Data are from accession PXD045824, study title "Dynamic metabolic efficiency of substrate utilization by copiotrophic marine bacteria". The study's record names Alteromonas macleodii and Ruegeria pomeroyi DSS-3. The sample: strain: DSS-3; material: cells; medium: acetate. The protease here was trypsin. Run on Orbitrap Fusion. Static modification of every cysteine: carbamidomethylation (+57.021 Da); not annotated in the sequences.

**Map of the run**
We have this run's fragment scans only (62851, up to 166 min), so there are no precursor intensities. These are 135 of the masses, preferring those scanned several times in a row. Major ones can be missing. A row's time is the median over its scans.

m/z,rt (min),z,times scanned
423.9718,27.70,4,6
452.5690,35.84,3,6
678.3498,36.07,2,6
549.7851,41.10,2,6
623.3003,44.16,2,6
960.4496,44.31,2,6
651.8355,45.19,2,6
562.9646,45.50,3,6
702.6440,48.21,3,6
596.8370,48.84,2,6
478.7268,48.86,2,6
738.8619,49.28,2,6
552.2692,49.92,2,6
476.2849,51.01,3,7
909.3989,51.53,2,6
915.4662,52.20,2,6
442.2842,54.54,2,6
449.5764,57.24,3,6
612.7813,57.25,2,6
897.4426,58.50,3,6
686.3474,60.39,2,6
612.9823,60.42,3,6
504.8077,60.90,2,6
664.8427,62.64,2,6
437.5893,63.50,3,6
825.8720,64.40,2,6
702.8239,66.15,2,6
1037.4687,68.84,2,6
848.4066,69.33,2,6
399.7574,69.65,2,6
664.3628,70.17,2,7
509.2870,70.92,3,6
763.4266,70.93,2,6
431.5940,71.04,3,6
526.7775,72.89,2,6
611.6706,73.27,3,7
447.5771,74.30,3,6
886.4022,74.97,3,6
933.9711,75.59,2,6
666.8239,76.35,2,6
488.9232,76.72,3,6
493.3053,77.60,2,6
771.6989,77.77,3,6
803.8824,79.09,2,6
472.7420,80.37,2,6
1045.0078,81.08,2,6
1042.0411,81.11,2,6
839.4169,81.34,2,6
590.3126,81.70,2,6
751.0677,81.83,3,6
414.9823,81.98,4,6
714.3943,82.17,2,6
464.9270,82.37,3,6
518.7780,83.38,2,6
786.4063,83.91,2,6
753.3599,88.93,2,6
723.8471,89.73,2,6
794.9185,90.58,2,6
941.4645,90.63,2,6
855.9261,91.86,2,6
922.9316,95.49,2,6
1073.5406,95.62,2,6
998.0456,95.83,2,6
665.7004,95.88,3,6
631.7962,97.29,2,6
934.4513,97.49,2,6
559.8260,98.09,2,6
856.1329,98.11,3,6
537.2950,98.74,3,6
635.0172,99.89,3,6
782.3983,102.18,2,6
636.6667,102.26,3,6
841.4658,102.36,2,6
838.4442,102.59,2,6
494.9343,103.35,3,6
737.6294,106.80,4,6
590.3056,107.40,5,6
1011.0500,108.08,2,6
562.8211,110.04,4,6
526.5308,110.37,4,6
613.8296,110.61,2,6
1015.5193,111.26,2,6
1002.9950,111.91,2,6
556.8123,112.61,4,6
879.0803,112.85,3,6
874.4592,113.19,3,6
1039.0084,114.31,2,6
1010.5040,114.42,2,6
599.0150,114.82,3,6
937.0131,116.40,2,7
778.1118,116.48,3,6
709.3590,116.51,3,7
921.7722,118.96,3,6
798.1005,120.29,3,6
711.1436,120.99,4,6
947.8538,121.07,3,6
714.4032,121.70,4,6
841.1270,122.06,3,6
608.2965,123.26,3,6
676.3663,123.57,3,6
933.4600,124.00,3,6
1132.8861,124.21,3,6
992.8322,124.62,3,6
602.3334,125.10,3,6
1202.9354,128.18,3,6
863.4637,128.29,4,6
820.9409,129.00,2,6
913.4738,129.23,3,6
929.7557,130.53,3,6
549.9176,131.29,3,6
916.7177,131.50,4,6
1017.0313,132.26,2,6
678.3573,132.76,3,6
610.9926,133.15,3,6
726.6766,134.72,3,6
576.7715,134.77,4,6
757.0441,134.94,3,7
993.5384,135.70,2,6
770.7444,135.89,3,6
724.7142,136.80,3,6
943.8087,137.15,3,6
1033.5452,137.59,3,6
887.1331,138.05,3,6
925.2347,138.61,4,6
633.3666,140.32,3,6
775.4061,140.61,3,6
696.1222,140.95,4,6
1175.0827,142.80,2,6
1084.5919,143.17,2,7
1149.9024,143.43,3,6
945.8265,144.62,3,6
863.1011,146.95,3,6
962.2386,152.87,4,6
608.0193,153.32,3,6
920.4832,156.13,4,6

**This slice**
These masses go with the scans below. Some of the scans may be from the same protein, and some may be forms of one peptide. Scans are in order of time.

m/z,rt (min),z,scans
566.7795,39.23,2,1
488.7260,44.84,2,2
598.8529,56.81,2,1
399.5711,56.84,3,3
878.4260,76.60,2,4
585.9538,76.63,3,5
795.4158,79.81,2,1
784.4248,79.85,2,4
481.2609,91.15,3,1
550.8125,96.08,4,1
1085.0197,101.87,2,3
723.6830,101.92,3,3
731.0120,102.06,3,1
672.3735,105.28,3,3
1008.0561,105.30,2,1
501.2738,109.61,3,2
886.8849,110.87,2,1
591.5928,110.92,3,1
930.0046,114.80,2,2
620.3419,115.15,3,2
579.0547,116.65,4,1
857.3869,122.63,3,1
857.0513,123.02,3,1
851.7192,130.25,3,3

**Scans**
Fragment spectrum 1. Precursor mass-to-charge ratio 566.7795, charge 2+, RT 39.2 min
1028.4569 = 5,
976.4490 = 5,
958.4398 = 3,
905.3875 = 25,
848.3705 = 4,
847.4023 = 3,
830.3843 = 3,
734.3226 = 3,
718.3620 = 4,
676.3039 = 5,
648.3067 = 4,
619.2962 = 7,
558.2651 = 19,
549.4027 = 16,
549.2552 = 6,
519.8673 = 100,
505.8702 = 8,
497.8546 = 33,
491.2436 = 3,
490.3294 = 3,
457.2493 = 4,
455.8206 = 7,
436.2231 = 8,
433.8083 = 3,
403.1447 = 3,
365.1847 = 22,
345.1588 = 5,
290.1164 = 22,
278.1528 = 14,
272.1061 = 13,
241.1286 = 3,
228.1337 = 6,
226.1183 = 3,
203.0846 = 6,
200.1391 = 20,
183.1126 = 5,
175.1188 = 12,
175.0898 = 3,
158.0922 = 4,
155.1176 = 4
Peak labels: y1 (175.1188), y5 (457.2493), y8 (718.3620), y9 (847.4023), y10 (976.4490), b6 (676.3039), b8 (830.3843), b10 (958.4398), y1-NH3 (158.0922), a6 (648.3067), precursor-NH3++ (558.2651)
Plausible peptides:
#1 REEGGFPGAGR, very likely
Likely interfering peptide: NLGNDQNAMR [z=2] - b2 (228.1337), y5 (619.2962), y6 (734.3226), y7 (848.3705), y8 (905.3875)

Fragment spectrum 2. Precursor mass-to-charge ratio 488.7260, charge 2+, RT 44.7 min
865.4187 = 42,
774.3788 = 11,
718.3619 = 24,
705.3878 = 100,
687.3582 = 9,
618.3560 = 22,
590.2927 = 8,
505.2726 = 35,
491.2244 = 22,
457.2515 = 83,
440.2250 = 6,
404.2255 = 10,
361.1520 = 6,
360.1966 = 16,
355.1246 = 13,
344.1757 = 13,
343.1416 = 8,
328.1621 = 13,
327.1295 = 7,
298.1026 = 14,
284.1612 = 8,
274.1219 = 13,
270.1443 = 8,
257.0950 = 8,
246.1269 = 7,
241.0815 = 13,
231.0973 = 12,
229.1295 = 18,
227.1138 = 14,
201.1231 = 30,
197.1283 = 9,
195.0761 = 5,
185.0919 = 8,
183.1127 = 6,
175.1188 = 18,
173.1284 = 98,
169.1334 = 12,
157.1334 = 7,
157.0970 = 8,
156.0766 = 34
Relative to scan 1, this peptide measures about 156.11 Da lighter. Recurring here: scan 1's y1, y5 and y8.
Peak labels: y1 (175.1188), y4 (360.1966), y5 (457.2515), y5++ (229.1295), y8 (718.3619), y5-NH3 (440.2250), b2-H2O (241.0815), b3-H2O (298.1026), b4-H2O (355.1246), a2 (231.0973)
Plausible peptides:
#1 EEGGFPGAGR, very likely

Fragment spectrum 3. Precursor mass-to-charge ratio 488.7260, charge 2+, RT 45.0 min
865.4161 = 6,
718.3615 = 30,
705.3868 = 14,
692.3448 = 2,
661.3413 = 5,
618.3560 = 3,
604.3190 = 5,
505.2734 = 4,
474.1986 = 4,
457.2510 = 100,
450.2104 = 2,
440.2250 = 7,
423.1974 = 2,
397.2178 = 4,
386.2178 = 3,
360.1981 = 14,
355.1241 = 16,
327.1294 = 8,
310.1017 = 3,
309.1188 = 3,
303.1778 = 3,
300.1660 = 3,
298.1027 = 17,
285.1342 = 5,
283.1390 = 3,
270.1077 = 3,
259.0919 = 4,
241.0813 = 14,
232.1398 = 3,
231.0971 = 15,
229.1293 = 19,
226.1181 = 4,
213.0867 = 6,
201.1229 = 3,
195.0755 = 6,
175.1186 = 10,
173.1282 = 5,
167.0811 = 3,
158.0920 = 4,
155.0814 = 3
The same precursor as scan 2 and at about the same time. Shared peaks include scan 2's y1, y4, y5, y5++ and y8.
Peak labels: y1 (175.1186), y2 (232.1398), y3 (303.1778), y4 (360.1981), y5 (457.2510), y5++ (229.1293), y6 (604.3190), y7 (661.3413), y8 (718.3615), b2 (259.0919), y1-NH3 (158.0920), y5-NH3 (440.2250), b2-H2O (241.0813), b3-H2O (298.1027), b4-H2O (355.1241), a2 (231.0971), int. PG (155.0814), int. PGA (226.1181), int. PGAG (283.1390)
Plausible peptides:
#1 EEGGFPGAGR, near certain

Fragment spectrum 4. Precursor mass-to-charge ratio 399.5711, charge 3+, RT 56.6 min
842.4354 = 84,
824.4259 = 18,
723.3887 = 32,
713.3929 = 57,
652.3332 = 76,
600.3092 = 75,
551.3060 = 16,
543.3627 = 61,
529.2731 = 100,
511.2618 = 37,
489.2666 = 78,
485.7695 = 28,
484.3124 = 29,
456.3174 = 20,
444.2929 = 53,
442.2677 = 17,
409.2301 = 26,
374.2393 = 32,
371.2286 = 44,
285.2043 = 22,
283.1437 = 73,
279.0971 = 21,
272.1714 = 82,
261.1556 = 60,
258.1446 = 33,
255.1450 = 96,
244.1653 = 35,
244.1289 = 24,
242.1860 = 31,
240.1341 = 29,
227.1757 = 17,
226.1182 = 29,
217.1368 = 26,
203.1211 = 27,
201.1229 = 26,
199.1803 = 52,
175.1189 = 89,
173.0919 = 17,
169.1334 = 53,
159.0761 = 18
Peak labels: y1 (175.1189), y2 (272.1714), y5 (529.2731), y6 (600.3092), y7 (713.3929), y8 (842.4354), y9++ (485.7695), b2 (227.1757), b4 (484.3124), y2-NH3 (255.1450), y5-H2O (511.2618), y8-H2O (824.4259), b3-H2O++ (169.1334), a2 (199.1803), a4 (456.3174), int. GAP (226.1182), int. KE-H2O (240.1341), int. LK (242.1860), int. KE (258.1446), int. LKE (371.2286), int. KEIA (442.2677)
Plausible peptides:
#1 ILKEIAEGAPR, near certain

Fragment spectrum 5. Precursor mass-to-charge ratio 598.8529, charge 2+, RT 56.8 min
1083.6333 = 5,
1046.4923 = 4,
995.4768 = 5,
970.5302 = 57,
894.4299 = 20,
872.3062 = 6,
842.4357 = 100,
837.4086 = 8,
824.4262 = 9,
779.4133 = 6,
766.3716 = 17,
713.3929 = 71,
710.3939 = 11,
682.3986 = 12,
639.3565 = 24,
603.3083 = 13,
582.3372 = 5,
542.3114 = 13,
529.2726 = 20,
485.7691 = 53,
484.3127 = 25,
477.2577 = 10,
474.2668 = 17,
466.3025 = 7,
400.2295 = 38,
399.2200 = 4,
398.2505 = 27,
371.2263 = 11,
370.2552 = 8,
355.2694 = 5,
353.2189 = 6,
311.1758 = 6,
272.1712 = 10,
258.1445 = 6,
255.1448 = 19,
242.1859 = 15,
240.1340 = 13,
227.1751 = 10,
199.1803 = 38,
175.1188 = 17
The same neutral mass as scan 4, in a different charge state and at about the same time. Shared peaks include scan 4's b2, b4, y1, y2, y5, y7, y8 and y9++.
Peak labels: y1 (175.1188), y2 (272.1712), y4 (400.2295), y5 (529.2726), y7 (713.3929), y8 (842.4357), y9 (970.5302), y9++ (485.7691), y10++ (542.3114), b2 (227.1751), b3 (355.2694), b4 (484.3127), y2-NH3 (255.1448), y8-H2O (824.4262), y9-NH3++ (477.2577), b4-H2O (466.3025), a2 (199.1803), int. KE-H2O (240.1340), int. LK (242.1859), int. KE (258.1445), int. LKE-H2O (353.2189), int. LKE (371.2263)
Plausible peptides:
#1 ILKEIAEGAPR, near certain

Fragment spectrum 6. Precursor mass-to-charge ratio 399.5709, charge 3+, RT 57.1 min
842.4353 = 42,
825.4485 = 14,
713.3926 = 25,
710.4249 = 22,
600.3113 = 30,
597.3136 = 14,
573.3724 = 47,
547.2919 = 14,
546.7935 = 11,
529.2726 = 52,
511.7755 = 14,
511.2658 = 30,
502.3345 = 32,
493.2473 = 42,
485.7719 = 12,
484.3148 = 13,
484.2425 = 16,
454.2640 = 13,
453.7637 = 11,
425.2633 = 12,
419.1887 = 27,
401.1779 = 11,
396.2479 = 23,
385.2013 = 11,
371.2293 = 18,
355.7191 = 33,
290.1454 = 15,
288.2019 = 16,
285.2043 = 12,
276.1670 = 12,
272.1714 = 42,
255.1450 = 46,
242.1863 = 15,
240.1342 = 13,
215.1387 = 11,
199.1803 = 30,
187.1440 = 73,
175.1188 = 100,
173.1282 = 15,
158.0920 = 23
Same neutral mass as scan 5, in a different charge state and at about the same time. The peaks in common include that scan's b4, y1, y2, y5, y7, y8 and y9++.
Peak labels: y1 (175.1188), y2 (272.1714), y5 (529.2726), y6 (600.3113), y7 (713.3926), y8 (842.4353), y9++ (485.7719), b4 (484.3148), y1-NH3 (158.0920), y2-NH3 (255.1450), y5-H2O (511.2658), b9-H2O++ (454.2640), a2 (199.1803), int. LK (242.1863), int. LKE (371.2293)
Plausible peptides:
#1 ILKEIAEGAPR, near certain

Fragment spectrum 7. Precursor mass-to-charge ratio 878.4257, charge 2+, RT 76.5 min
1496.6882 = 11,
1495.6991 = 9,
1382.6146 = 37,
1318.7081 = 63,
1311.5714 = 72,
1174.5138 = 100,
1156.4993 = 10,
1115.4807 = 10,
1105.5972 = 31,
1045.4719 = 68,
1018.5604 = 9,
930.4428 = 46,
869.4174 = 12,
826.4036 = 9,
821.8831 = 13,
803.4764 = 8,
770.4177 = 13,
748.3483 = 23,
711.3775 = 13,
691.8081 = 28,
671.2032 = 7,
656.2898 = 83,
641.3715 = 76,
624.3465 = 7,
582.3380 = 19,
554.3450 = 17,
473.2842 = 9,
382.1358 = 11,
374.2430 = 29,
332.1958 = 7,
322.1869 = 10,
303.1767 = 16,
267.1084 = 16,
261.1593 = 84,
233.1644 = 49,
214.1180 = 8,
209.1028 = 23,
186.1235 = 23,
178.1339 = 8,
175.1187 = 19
Peak labels: y1 (175.1187), y3 (303.1767), y5 (473.2842), y7 (641.3715), y8 (770.4177), y9 (930.4428), y10 (1045.4719), y11 (1174.5138), y12 (1311.5714), y12++ (656.2898), y13 (1382.6146), y13++ (691.8081), y14 (1495.6991), y14++ (748.3483), y15++ (821.8831), b2 (261.1593), b3 (374.2430), b5 (582.3380), b6 (711.3775), b7 (826.4036), b9 (1115.4807), y7-NH3 (624.3465), y11-H2O (1156.4993), a2 (233.1644), a5 (554.3450), precursor-H2O++ (869.4174), int. AH (209.1028), int. HE (267.1084), int. LAH (322.1869), int. FLA (332.1958), int. HED (382.1358)
Plausible peptides:
#1 LFLAHEDCEPAGLGAR, near certain

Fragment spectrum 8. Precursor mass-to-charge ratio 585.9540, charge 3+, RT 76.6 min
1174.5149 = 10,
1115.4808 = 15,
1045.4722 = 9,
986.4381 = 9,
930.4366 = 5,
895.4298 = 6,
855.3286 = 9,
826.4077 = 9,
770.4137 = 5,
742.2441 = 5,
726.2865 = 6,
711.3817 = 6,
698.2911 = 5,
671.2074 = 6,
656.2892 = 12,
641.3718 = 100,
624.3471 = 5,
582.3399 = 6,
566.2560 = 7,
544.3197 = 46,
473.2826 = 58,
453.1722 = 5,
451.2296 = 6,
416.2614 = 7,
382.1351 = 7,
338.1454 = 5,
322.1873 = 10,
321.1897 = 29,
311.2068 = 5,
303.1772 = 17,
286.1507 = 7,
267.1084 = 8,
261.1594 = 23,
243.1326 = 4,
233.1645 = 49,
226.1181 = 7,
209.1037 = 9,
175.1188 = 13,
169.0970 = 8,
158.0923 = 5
The same neutral mass as scan 7, in a different charge state and at about the same time. The peaks in common include that scan's y3, y5, y7, y8, y9, y10, y11 and y12++.
Peak labels: y1 (175.1188), y3 (303.1772), y4 (416.2614), y5 (473.2826), y6 (544.3197), y7 (641.3718), y7++ (321.1897), y8 (770.4137), y9 (930.4366), y10 (1045.4722), y11 (1174.5149), y12++ (656.2892), b2 (261.1594), b5 (582.3399), b6 (711.3817), b7 (826.4077), b8 (986.4381), b9 (1115.4808), y1-NH3 (158.0923), y3-NH3 (286.1507), y7-NH3 (624.3471), a2 (233.1645), int. PA (169.0970), int. AH (209.1037), int. PAG (226.1181), int. HE (267.1084), int. LAH (322.1873), int. AHE (338.1454), int. HED (382.1351), int. LAHE (451.2296), int. AHED (453.1722)
Plausible peptides:
#1 LFLAHEDCEPAGLGAR, near certain

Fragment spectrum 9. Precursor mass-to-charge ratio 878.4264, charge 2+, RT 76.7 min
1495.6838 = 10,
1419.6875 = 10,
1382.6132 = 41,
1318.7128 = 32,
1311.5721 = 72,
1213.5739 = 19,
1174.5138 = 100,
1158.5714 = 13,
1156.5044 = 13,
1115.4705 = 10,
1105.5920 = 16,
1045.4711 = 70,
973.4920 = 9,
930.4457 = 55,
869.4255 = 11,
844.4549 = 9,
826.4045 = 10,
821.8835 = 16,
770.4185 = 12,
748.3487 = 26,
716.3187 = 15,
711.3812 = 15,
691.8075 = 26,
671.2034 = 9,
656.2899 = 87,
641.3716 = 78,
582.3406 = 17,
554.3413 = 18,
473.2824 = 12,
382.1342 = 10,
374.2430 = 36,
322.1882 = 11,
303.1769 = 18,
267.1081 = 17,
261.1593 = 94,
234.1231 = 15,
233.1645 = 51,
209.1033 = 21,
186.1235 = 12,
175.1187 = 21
The same precursor as scan 7 and at about the same time. Recurring here: scan 7's y11, y12, y12++, y13, y13++, y14, y14++ and y15++.
Peak labels: y1 (175.1187), y3 (303.1769), y5 (473.2824), y7 (641.3716), y8 (770.4185), y9 (930.4457), y10 (1045.4711), y11 (1174.5138), y12 (1311.5721), y12++ (656.2899), y13 (1382.6132), y13++ (691.8075), y14 (1495.6838), y14++ (748.3487), y15++ (821.8835), b2 (261.1593), b3 (374.2430), b5 (582.3406), b6 (711.3812), b7 (826.4045), b9 (1115.4705), y11-H2O (1156.5044), a2 (233.1645), a5 (554.3413), precursor-H2O++ (869.4255), int. AH (209.1033), int. HE (267.1081), int. LAH (322.1882), int. HED (382.1342)
Plausible peptides:
#1 LFLAHEDCEPAGLGAR, near certain

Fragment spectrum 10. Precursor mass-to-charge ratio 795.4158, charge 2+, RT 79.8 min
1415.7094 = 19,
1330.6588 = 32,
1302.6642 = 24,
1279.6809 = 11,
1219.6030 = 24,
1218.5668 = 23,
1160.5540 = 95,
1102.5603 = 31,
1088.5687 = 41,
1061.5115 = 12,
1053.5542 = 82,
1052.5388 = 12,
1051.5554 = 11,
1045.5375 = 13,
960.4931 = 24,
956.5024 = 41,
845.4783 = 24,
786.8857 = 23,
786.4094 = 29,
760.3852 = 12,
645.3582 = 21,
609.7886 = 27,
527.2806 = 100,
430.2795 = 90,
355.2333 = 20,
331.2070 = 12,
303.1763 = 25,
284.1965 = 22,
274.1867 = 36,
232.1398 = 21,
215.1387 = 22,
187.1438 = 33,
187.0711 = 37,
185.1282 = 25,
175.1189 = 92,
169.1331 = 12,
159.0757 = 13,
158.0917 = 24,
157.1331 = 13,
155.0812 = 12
Peak labels: y1 (175.1189), y2 (232.1398), y3 (331.2070), y4 (430.2795), b2 (185.1282), b3 (284.1965), b4 (355.2333), b12 (1160.5540), b15 (1415.7094), y1-NH3 (158.0917), y12-NH3 (1218.5668), y12-NH3++ (609.7886), a2 (157.1331), precursor-H2O++ (786.4094), int. GP (155.0812), int. SA (159.0757)
Plausible peptides:
#1 ALVAVQGPSAEDVVGR with a sodium ion in place of a proton (+21.982 Da) (unlocalised), very likely

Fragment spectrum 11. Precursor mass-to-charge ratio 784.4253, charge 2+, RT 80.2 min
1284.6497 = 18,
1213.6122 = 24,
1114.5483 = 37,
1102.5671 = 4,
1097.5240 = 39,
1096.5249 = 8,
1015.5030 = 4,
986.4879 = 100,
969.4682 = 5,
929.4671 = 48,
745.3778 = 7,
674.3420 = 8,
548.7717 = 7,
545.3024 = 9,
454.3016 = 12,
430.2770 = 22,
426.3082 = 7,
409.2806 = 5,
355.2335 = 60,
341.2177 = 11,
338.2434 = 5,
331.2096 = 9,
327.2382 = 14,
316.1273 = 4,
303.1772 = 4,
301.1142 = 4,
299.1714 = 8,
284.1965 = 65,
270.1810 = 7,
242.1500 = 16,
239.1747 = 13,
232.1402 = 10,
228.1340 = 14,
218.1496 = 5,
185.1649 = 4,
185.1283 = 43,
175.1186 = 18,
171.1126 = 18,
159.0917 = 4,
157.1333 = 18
Compared with scan 10, the neutral mass is about 21.98 Da lighter. The peaks in common include scan 10's b2, b3, b4, y1, y2, y3 and y4.
Peak labels: y1 (175.1186), y2 (232.1402), y3 (331.2096), y4 (430.2770), y5 (545.3024), y6 (674.3420), y7 (745.3778), y9 (929.4671), y10 (986.4879), y11 (1114.5483), y12 (1213.6122), y13 (1284.6497), b2 (185.1283), b3 (284.1965), b4 (355.2335), b5 (454.3016), y10-NH3 (969.4682), y11-NH3 (1097.5240), y11-H2O++ (548.7717), a2 (157.1333), a4 (327.2382), a5 (426.3082), int. VA (171.1126), int. VQ (228.1340), int. VAV (270.1810), int. AVQ (299.1714)
Plausible peptides:
#1 ALVAVQGPSAEDVVGR, near certain

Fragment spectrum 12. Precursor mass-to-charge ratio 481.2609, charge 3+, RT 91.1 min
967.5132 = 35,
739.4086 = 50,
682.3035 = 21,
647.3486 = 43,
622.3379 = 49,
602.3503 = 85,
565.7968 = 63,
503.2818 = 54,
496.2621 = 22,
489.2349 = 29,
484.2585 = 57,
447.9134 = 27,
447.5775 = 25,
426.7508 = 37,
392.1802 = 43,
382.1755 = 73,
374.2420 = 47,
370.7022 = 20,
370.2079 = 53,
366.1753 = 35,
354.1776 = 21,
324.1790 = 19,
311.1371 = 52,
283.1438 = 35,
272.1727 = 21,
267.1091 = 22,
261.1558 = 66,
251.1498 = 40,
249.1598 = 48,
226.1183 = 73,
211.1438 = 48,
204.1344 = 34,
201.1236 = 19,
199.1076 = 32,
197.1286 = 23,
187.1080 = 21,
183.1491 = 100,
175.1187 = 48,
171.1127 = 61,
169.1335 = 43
Peak labels: y2 (204.1344), y3 (261.1558), y4 (374.2420), y5 (503.2818), y6 (602.3503), y7 (739.4086), y7++ (370.2079), y8++ (426.7508), y9 (967.5132), y9++ (484.2585), y10++ (565.7968), y11++ (622.3379), y12+++ (447.5775), b2 (199.1076), y2-NH3 (187.1080), a2 (171.1127), int. PL-CO (183.1491), int. PL (211.1438), int. LH (251.1498), int. DLH (366.1753), int. LYD (392.1802), int. PLYD (489.2349), y12+++ iso1 (447.9134)
Plausible peptides:
#1 TPLYDLHVELGGK, near certain

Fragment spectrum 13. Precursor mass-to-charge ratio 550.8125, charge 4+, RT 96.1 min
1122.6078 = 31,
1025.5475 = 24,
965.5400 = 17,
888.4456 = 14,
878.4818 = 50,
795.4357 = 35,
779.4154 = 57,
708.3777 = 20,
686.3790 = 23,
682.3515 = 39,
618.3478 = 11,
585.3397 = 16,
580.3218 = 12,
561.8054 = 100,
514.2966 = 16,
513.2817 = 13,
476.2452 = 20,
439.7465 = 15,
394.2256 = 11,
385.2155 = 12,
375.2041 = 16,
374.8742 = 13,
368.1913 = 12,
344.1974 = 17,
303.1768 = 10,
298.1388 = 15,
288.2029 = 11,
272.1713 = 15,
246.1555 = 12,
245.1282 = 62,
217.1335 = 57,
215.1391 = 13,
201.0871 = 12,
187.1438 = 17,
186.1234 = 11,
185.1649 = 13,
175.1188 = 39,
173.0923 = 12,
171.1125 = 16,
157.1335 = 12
Peak labels: y1 (175.1188), y4 (580.3218), y5 (708.3777), y6 (779.4154), y7 (878.4818), y7++ (439.7465), y8 (1025.5475), y8++ (513.2817), y9 (1122.6078), y9++ (561.8054), y9+++ (374.8742), y10++ (618.3478), b2 (186.1234), b4 (385.2155), b7 (682.3515), b8 (795.4357), b10 (965.5400), b4-NH3 (368.1913), int. VA (171.1125), int. AE-CO (173.0923), int. AE (201.0871), int. PF-CO (217.1335), int. PF (245.1282), int. PAE (298.1388), int. PFV (344.1974)
Plausible peptides:
#1 GKAQPAEIVALPFVAQNYKR, near certain

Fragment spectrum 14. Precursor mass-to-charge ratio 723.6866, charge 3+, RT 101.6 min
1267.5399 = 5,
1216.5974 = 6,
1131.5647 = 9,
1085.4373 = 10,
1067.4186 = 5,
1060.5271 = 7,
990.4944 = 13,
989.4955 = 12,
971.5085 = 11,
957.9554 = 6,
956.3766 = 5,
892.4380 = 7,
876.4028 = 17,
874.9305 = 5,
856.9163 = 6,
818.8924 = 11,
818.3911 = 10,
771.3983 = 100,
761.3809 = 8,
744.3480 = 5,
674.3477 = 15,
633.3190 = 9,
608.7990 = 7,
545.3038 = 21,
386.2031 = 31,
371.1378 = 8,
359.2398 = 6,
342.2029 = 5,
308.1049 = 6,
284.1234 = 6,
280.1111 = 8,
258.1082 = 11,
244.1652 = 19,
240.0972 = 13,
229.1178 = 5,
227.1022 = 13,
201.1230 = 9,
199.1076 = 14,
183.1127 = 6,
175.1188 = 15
Peak labels: y1 (175.1188), y3 (359.2398), y5 (545.3038), y6 (674.3477), y7 (771.3983), y7++ (386.2031), y9 (971.5085), b10 (1085.4373), b12-H2O (1267.5399), int. IS-H2O (183.1127), int. PE-CO (199.1076), int. IS (201.1230), int. PE (227.1022), int. GEA-H2O (240.0972), int. GEA (258.1082), int. PEG (284.1234)
Plausible peptides:
#1 LGYTGEDGYEISIPEGEAIR, very likely

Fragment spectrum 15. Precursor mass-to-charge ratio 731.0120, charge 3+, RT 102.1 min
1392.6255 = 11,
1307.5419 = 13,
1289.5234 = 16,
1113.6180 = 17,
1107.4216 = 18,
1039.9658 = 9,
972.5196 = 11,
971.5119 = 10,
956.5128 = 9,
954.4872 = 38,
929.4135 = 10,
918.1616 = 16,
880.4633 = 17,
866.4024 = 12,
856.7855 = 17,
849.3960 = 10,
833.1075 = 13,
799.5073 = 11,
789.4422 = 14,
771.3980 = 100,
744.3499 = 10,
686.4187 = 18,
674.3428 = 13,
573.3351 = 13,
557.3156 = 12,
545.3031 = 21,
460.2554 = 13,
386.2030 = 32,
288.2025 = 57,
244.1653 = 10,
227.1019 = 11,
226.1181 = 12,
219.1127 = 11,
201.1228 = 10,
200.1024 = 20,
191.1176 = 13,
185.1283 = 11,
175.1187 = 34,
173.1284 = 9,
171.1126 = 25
Compared with scan 14, the neutral mass is about 21.98 Da heavier. Recurring here: scan 14's y1, y5, y6, y7, y7++ and y9. Moved by the same mass: scan 14's b10 to 1107.4216.
Peak labels: y1 (175.1187), y2 (288.2025), y5 (545.3031), y6 (674.3428), y7 (771.3980), y7++ (386.2030), y9 (971.5119), b2 (171.1126), b10 (1107.4216), b12 (1307.5419), y9-NH3 (954.4872), b12-H2O (1289.5234), int. IS-CO (173.1284), int. AI (185.1283), int. IS (201.1228), int. PE (227.1019), y9 iso1 (972.5196)
Plausible peptides:
#1 LGYTGEDGYEISIPEGEAIR + a sodium ion in place of a proton (+21.982 Da) (site open), very likely

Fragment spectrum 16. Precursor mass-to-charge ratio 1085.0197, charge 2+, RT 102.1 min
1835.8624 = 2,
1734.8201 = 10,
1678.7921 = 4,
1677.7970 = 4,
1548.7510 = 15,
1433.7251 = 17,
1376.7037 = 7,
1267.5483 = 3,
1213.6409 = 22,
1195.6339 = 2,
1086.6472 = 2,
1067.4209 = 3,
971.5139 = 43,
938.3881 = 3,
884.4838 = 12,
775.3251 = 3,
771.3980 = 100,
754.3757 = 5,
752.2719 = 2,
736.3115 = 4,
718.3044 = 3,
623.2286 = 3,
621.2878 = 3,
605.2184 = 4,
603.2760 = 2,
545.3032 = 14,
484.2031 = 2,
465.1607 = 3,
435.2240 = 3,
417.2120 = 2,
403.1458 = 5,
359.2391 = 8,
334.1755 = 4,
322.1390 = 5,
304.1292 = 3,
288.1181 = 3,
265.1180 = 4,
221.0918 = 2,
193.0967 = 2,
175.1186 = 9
The same neutral mass as scan 14, at another charge and at about the same time. The peaks in common include scan 14's y1, y3, y5, y7 and y9.
Peak labels: y1 (175.1186), y3 (359.2391), y5 (545.3032), y7 (771.3980), y8 (884.4838), y9 (971.5139), y11 (1213.6409), y12 (1376.7037), y13 (1433.7251), y14 (1548.7510), y15 (1677.7970), y16 (1734.8201), y17 (1835.8624), b3 (334.1755), b4 (435.2240), b6 (621.2878), b7 (736.3115), y7-NH3 (754.3757), y11-H2O (1195.6339), b4-H2O (417.2120), b6-H2O (603.2760), b7-H2O (718.3044), b8-H2O (775.3251), b9-H2O (938.3881), b10-H2O (1067.4209), b12-H2O (1267.5483), int. GY-CO (193.0967), int. GY (221.0918), int. YT (265.1180), int. TGE (288.1181), int. GYT-H2O (304.1292), int. GYT (322.1390), int. TGED (403.1458), int. EDGY (465.1607), int. PEGEA (484.2031), y15 iso1 (1678.7921)
Plausible peptides:
#1 LGYTGEDGYEISIPEGEAIR, near certain

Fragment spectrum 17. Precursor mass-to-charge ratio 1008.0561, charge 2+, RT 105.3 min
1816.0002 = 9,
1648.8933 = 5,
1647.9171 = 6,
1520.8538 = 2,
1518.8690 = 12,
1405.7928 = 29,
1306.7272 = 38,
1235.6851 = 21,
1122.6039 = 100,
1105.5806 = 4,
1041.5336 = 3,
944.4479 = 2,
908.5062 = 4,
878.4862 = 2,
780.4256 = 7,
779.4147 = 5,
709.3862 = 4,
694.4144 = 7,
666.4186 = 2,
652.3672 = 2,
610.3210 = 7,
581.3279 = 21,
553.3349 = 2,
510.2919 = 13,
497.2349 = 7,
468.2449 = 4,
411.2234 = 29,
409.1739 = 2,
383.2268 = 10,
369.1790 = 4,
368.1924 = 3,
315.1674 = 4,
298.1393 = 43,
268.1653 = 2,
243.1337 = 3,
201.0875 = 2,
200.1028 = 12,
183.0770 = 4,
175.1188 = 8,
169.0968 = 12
Against scan 13, the neutral mass is about 185.12 Da lighter. The peaks in common include that scan's y1, y6, y7 and y9. Moved by the same mass: that scan's b7 to 497.2349 (b5 here), b8 to 610.3210 (b6 here), b10 to 780.4256 (b8 here).
Peak labels: y1 (175.1188), y6 (779.4147), y7 (878.4862), y9 (1122.6039), y10 (1235.6851), y11 (1306.7272), y12 (1405.7928), y13 (1518.8690), y14 (1647.9171), y16 (1816.0002), y16++ (908.5062), b2 (200.1028), b4 (368.1924), b5 (497.2349), b6 (610.3210), b7 (709.3862), b8 (780.4256), y9-NH3 (1105.5806), b2-NH3 (183.0770), int. PA (169.0968), int. AE (201.0875), int. EI (243.1337), int. PAE (298.1393), int. PAEI (411.2234), int. PAEIV (510.2919), int. PAEIVA (581.3279)
Plausible peptides:
#1 AQPAEIVALPFVAQNYKR, near certain

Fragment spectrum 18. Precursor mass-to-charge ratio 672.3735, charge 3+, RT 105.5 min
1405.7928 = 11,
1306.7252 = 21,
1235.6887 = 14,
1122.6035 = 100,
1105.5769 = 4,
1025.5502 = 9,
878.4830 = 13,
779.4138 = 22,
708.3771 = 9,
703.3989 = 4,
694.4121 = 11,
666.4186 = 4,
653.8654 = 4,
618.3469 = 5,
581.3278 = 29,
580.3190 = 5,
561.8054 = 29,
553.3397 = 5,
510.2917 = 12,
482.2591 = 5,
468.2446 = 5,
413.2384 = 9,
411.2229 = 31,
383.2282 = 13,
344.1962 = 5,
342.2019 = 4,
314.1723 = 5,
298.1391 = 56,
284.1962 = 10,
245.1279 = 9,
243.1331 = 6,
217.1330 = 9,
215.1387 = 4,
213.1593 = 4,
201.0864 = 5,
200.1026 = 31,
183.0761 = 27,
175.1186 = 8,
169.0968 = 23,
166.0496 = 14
Same neutral mass as scan 17, in a different charge state and at about the same time. Recurring here: that scan's b2, y1, y6, y7, y9, y10, y11 and y12.
Peak labels: y1 (175.1186), y4 (580.3190), y5 (708.3771), y6 (779.4138), y7 (878.4830), y8 (1025.5502), y9 (1122.6035), y9++ (561.8054), y10 (1235.6887), y10++ (618.3469), y11 (1306.7252), y11++ (653.8654), y12 (1405.7928), y12++ (703.3989), b2 (200.1026), y9-NH3 (1105.5769), b2-NH3 (183.0761), int. PA (169.0968), int. AE (201.0864), int. IV (213.1593), int. EI-CO (215.1387), int. PF-CO (217.1330), int. EI (243.1331), int. PF (245.1279), int. IVA (284.1962), int. PAE (298.1391), int. AEI (314.1723), int. EIV (342.2019), int. PFV (344.1962), int. PAEI (411.2229), int. AEIV (413.2384), int. PAEIV (510.2917), int. PAEIVA (581.3278)
Plausible peptides:
#1 AQPAEIVALPFVAQNYKR, near certain

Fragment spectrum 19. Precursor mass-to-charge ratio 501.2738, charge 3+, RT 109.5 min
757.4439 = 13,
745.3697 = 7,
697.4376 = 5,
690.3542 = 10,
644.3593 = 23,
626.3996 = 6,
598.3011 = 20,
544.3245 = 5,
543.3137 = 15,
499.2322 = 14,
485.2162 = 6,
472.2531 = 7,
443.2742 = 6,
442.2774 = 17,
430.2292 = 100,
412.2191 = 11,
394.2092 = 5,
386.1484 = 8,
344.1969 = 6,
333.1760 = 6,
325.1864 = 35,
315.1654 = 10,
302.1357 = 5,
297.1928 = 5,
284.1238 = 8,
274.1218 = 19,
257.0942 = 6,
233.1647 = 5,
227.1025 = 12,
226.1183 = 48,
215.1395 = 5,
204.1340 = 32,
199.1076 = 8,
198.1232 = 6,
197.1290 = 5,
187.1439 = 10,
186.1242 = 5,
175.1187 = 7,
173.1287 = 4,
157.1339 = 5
Peak labels: y2 (204.1340), y3 (333.1760), y4 (430.2292), y5 (543.3137), y6 (644.3593), y7 (757.4439), b2 (274.1218), b4 (499.2322), b5 (598.3011), b6 (745.3697), y2-H2O (186.1242), y3-H2O (315.1654), y4-H2O (412.2191), int. LT-CO (187.1439), int. LT-H2O (197.1290), int. PQ-CO (198.1232), int. PE-CO (199.1076), int. LT (215.1395), int. PQ (226.1183), int. PE (227.1025), int. PEG (284.1238), int. PQV (325.1864), int. CPQ (386.1484), int. PQVF (472.2531), int. CPQV (485.2162)
Plausible peptides:
#1 LCPQVFLTLPEGK, near certain
Likely interfering peptide: RLFDSAIAAIPGLR [z=3] - y1 (175.1187), y4 (442.2774), y6 (626.3996), b6 (690.3542), y7 (697.4376)

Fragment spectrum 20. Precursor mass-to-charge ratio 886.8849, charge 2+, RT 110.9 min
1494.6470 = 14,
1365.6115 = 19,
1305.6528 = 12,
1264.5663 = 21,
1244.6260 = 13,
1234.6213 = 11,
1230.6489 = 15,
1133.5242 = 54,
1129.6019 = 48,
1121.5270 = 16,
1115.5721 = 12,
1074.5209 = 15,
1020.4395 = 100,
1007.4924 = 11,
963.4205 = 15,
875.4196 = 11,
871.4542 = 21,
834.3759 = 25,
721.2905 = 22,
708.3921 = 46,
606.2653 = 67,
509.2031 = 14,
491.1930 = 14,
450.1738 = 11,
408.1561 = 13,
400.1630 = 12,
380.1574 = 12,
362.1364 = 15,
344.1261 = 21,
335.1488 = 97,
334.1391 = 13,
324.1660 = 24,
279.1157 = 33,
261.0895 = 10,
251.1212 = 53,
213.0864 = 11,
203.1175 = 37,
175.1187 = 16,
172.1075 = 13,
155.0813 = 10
Peak labels: y1 (175.1187), y2 (335.1488), y3 (450.1738), y5 (606.2653), y6 (721.2905), y7 (834.3759), y8 (963.4205), y9 (1020.4395), y10 (1133.5242), y11 (1264.5663), y12 (1365.6115), y13 (1494.6470), b2 (279.1157), b3 (408.1561), b4 (509.2031), b4-H2O (491.1930), a2 (251.1212), int. ME (261.0895), int. MET-H2O (344.1261), int. MET (362.1364)
Plausible peptides:
#1 FMETMLGEIDGVDCR, near certain
Likely interfering peptide: GGPGMQEMLYPTSYLK [z=2] - b5 (400.1630), y6 (708.3921), y7 (871.4542), y9 (1115.5721), y10 (1244.6260)

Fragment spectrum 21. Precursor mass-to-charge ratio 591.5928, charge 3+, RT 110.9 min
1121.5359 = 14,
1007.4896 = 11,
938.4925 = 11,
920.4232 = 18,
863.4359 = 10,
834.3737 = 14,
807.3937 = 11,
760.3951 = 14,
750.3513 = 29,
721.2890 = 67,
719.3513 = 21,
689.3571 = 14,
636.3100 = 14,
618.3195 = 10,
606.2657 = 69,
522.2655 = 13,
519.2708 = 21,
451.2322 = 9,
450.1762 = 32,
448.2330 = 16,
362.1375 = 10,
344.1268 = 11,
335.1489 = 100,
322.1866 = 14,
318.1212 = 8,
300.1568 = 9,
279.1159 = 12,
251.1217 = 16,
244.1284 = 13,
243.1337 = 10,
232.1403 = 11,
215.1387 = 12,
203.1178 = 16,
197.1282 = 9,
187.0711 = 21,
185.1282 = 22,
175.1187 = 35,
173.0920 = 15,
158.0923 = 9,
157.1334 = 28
The same neutral mass as scan 20, in a different charge state and at about the same time. Recurring here: that scan's b2, y1, y2, y3, y5, y6 and y7.
Peak labels: y1 (175.1187), y2 (335.1489), y3 (450.1762), y5 (606.2657), y6 (721.2890), y7 (834.3737), b2 (279.1159), y1-NH3 (158.0923), y2-NH3 (318.1212), a2 (251.1217), int. GE (187.0711), int. EI-CO (215.1387), int. EI (243.1337), int. LGE (300.1568), int. MET-H2O (344.1268), int. MET (362.1375)
Plausible peptides:
#1 FMETMLGEIDGVDCR, near certain
Likely interfering peptide: ALLTAALNGSLNNAEFR [z=3] - b2 (185.1282), y2 (322.1866), y3 (451.2322), y4 (522.2655), y5 (636.3100), y6 (750.3513), y7 (863.4359), y9 (1007.4896), y10 (1121.5359)

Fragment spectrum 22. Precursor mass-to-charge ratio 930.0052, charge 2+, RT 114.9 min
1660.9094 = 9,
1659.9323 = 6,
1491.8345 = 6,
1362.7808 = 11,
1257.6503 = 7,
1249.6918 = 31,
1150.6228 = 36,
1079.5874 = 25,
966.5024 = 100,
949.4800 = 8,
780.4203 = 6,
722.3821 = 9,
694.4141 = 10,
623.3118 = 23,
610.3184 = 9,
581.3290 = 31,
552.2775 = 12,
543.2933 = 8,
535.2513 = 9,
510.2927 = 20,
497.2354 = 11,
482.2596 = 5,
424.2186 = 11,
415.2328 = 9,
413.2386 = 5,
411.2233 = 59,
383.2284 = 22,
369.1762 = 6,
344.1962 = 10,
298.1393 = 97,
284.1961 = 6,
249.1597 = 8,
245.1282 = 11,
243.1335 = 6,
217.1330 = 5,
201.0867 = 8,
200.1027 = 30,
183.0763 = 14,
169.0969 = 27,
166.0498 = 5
Relative to scan 17, this peptide measures about 156.10 Da lighter. The peaks in common include scan 17's b2, b5, b6 and b8. Shifted by that mass: that scan's y6 to 623.3118 (y5 here), y7 to 722.3821 (y6 here), y9 to 966.5024 (y8 here), y10 to 1079.5874 (y9 here), y11 to 1150.6228 (y10 here).
Peak labels: y3 (424.2186), y4 (552.2775), y5 (623.3118), y6 (722.3821), y8 (966.5024), y9 (1079.5874), y10 (1150.6228), y11 (1249.6918), y12 (1362.7808), b2 (200.1027), b5 (497.2354), b6 (610.3184), b8 (780.4203), y4-NH3 (535.2513), y8-NH3 (949.4800), b2-NH3 (183.0763), int. PA (169.0969), int. AE (201.0867), int. PF-CO (217.1330), int. EI (243.1335), int. PF (245.1282), int. IVA (284.1961), int. PAE (298.1393), int. PFV (344.1962), int. PAEI (411.2233), int. AEIV (413.2386), int. PFVA (415.2328), int. PAEIV (510.2927), int. PFVAQ (543.2933), int. PAEIVA (581.3290)
Plausible peptides:
#1 AQPAEIVALPFVAQNYK, near certain

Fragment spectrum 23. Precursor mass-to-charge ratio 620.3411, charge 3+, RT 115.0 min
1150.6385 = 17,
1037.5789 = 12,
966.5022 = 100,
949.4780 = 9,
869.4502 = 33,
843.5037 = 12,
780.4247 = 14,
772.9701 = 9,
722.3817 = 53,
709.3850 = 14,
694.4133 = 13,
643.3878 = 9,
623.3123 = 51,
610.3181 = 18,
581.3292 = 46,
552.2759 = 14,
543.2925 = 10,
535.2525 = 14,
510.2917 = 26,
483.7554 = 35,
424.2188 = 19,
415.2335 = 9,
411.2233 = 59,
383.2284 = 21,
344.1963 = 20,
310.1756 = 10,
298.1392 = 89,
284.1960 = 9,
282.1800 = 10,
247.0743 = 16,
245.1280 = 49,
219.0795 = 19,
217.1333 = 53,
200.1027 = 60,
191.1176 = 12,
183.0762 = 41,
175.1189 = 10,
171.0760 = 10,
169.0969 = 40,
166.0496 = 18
The same neutral mass as scan 22, at another charge and at about the same time. Recurring here: that scan's b2, b6, b8, y3, y4, y5, y6 and y8.
Peak labels: y2 (310.1756), y3 (424.2188), y4 (552.2759), y5 (623.3123), y6 (722.3817), y7 (869.4502), y8 (966.5022), y8++ (483.7554), b2 (200.1027), b6 (610.3181), b7 (709.3850), b8 (780.4247), y4-NH3 (535.2525), y8-NH3 (949.4780), b2-NH3 (183.0762), int. PA (169.0969), int. PF-CO (217.1333), int. PF (245.1280), int. ALP (282.1800), int. IVA (284.1960), int. PAE (298.1392), int. PFV (344.1963), int. PAEI (411.2233), int. PFVA (415.2335), int. PAEIV (510.2917), int. PFVAQ (543.2925), int. PAEIVA (581.3292)
Plausible peptides:
#1 AQPAEIVALPFVAQNYK, near certain

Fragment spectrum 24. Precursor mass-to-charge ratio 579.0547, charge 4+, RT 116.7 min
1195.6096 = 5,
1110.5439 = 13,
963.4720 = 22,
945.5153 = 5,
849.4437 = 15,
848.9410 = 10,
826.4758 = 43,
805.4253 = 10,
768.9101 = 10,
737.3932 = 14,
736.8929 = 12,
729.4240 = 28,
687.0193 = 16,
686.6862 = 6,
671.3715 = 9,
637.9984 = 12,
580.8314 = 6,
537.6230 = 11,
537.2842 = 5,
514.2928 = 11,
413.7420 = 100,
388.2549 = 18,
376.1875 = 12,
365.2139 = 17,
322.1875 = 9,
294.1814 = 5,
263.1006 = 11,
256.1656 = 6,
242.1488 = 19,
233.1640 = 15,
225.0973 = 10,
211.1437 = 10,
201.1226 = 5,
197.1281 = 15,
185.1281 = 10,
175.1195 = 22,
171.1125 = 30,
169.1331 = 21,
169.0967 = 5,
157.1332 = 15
Peak labels: y4 (388.2549), y13++ (671.3715), y14++ (736.8929), y15++ (805.4253), y15+++ (537.2842), y16++ (848.9410), y19+++ (686.6862), b3 (256.1656), b18++ (963.4720), y2-NH3 (201.1226), y14++ iso1 (737.3932), y16++ iso1 (849.4437)
Plausible peptides:
#1 AALFDVSHMGQVILRGDDIGAK, very likely

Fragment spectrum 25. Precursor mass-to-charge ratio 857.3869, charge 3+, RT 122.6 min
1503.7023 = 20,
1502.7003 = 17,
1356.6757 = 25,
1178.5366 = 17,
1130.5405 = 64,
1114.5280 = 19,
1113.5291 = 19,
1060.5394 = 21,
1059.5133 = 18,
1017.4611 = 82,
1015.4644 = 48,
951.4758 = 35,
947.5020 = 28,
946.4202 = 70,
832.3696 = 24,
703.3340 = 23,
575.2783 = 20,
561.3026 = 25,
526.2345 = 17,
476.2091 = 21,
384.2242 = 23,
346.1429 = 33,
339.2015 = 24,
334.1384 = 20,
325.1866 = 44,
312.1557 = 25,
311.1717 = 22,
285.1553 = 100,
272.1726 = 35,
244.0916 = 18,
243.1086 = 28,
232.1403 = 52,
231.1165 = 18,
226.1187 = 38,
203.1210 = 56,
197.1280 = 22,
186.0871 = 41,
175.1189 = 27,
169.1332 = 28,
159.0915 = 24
Peak labels: y9 (1015.4644), y10 (1178.5366), y12++ (703.3340), y13 (1502.7003), b2 (231.1165), b3 (346.1429), y9-CH4SO (951.4758), y10-CH4SO (1114.5280), a2 (203.1210), imm. W (159.0915), y13 iso1 (1503.7023)
Plausible peptides:
#1 MVDFAGWEMPVQYPMGIM(ox)GEHK as its M+1 isotope, toss-up
#2 MVDFAGWEMPVQYPM(ox)GIMGEHK as its M+1 isotope, long shot

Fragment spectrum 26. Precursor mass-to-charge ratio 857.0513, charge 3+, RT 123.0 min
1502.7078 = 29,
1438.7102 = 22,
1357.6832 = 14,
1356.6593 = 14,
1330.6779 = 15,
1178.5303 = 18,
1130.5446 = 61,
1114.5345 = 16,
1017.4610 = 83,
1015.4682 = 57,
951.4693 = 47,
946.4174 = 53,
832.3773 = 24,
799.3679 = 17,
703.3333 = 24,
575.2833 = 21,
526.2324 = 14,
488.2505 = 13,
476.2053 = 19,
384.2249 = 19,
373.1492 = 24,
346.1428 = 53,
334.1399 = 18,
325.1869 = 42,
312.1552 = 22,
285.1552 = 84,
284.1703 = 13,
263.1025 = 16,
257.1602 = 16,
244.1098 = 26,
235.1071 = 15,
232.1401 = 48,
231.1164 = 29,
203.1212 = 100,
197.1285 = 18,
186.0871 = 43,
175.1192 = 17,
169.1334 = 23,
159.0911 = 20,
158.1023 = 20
Peak labels: y2 (284.1703), y9 (1015.4682), y10 (1178.5303), y12++ (703.3333), y13 (1502.7078), b2 (231.1164), b3 (346.1428), y9-CH4SO (951.4693), y10-CH4SO (1114.5345), y13-CH4SO (1438.7102), a2 (203.1212), int. PVQ (325.1869), int. DFA (334.1399), int. GWE (373.1492), int. PVQY (488.2505), imm. W (159.0911)
Plausible peptides:
#1 MVDFAGWEMPVQYPMGIM(ox)GEHK, toss-up
#2 MVDFAGWEMPVQYPM(ox)GIMGEHK, long shot
Likely interfering peptide: NAVVNWDPVDMTVLANEQVEDGR [z=3] - y1 (175.1192), b2 (186.0871), y2 (232.1401), b3 (285.1552), b4 (384.2249), y4 (476.2053), b7 (799.3679), y7 (832.3773), y8 (946.4174), y9 (1017.4610), y10 (1130.5446)

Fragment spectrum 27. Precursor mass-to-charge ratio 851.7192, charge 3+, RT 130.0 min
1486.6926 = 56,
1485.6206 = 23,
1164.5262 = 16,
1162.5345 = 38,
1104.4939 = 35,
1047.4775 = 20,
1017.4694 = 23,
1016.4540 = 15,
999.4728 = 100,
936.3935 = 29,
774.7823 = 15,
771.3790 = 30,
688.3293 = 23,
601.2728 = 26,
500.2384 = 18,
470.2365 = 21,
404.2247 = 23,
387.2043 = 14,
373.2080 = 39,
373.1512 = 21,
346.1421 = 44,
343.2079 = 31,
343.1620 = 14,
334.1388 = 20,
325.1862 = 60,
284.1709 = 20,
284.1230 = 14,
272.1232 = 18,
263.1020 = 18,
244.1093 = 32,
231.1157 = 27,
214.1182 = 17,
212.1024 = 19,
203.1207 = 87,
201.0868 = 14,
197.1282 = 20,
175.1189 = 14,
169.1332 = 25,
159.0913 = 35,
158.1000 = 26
Peak labels: y2 (284.1709), y4 (470.2365), y5 (601.2728), y7 (771.3790), y9 (999.4728), y9++ (500.2384), y10 (1162.5345), y19++ (1104.4939), b2 (231.1157), b3 (346.1421), b8 (936.3935), a2 (203.1207), int. PV-CO (169.1332), int. PV (197.1282), int. GW (244.1093), int. DF (263.1020), int. PVQ (325.1862), int. DFA (334.1388), int. GWE (373.1512), imm. W (159.0913)
Plausible peptides:
#1 MVDFAGWEMPVQYPMGIMGEHK, very likely

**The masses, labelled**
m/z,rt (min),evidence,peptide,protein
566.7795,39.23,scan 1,REEGGFPGAGR,gcvT
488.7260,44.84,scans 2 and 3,EEGGFPGAGR,gcvT
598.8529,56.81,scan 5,ILKEIAEGAPR,gcvT
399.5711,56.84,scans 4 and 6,ILKEIAEGAPR,gcvT
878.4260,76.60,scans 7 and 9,LFLAHEDCEPAGLGAR,gcvT
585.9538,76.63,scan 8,LFLAHEDCEPAGLGAR,gcvT
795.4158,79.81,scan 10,ALVAVQGPSAEDVVGR with a sodium ion in place of a proton (+21.982 Da) (unlocalised),gcvT
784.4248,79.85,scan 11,ALVAVQGPSAEDVVGR,gcvT
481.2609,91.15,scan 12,TPLYDLHVELGGK,gcvT
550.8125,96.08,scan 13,GKAQPAEIVALPFVAQNYKR,gcvT
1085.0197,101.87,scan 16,LGYTGEDGYEISIPEGEAIR,gcvT
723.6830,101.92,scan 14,LGYTGEDGYEISIPEGEAIR,gcvT
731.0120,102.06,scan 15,LGYTGEDGYEISIPEGEAIR with a sodium ion in place of a proton (+21.982 Da); the site is not settled,gcvT
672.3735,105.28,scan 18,AQPAEIVALPFVAQNYKR,gcvT
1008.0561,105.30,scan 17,AQPAEIVALPFVAQNYKR,gcvT
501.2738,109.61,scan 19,LCPQVFLTLPEGK,gcvT
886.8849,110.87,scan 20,FMETMLGEIDGVDCR,gcvT
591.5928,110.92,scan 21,FMETMLGEIDGVDCR,gcvT
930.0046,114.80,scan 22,AQPAEIVALPFVAQNYK,gcvT
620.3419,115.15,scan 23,AQPAEIVALPFVAQNYK,gcvT
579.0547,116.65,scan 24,AALFDVSHMGQVILRGDDIGAK,gcvT
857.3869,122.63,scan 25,MVDFAGWEMPVQYPMGIM(ox)GEHK as its M+1 isotope (site uncertain),gcvT
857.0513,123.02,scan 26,MVDFAGWEMPVQYPMGIM(ox)GEHK (site uncertain),gcvT
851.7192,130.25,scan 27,MVDFAGWEMPVQYPMGIMGEHK,gcvT

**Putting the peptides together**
- Scans 1, 2, 3, 4, 5, 6, 7, 8, 9, 10, 11, 12, 13, 14, 15, 16, 17, 18, 19, 20, 21, 22, 23, 24, 25, 26 and 27: 14 peptides of aminomethyltransferase (gcvT, Q5LLH0). These scans cover residues 8-42, 48-69, 73-85, 143-158, 168-182, 186-205, 209-224, 260-281 and 346-365 of its 365 residues.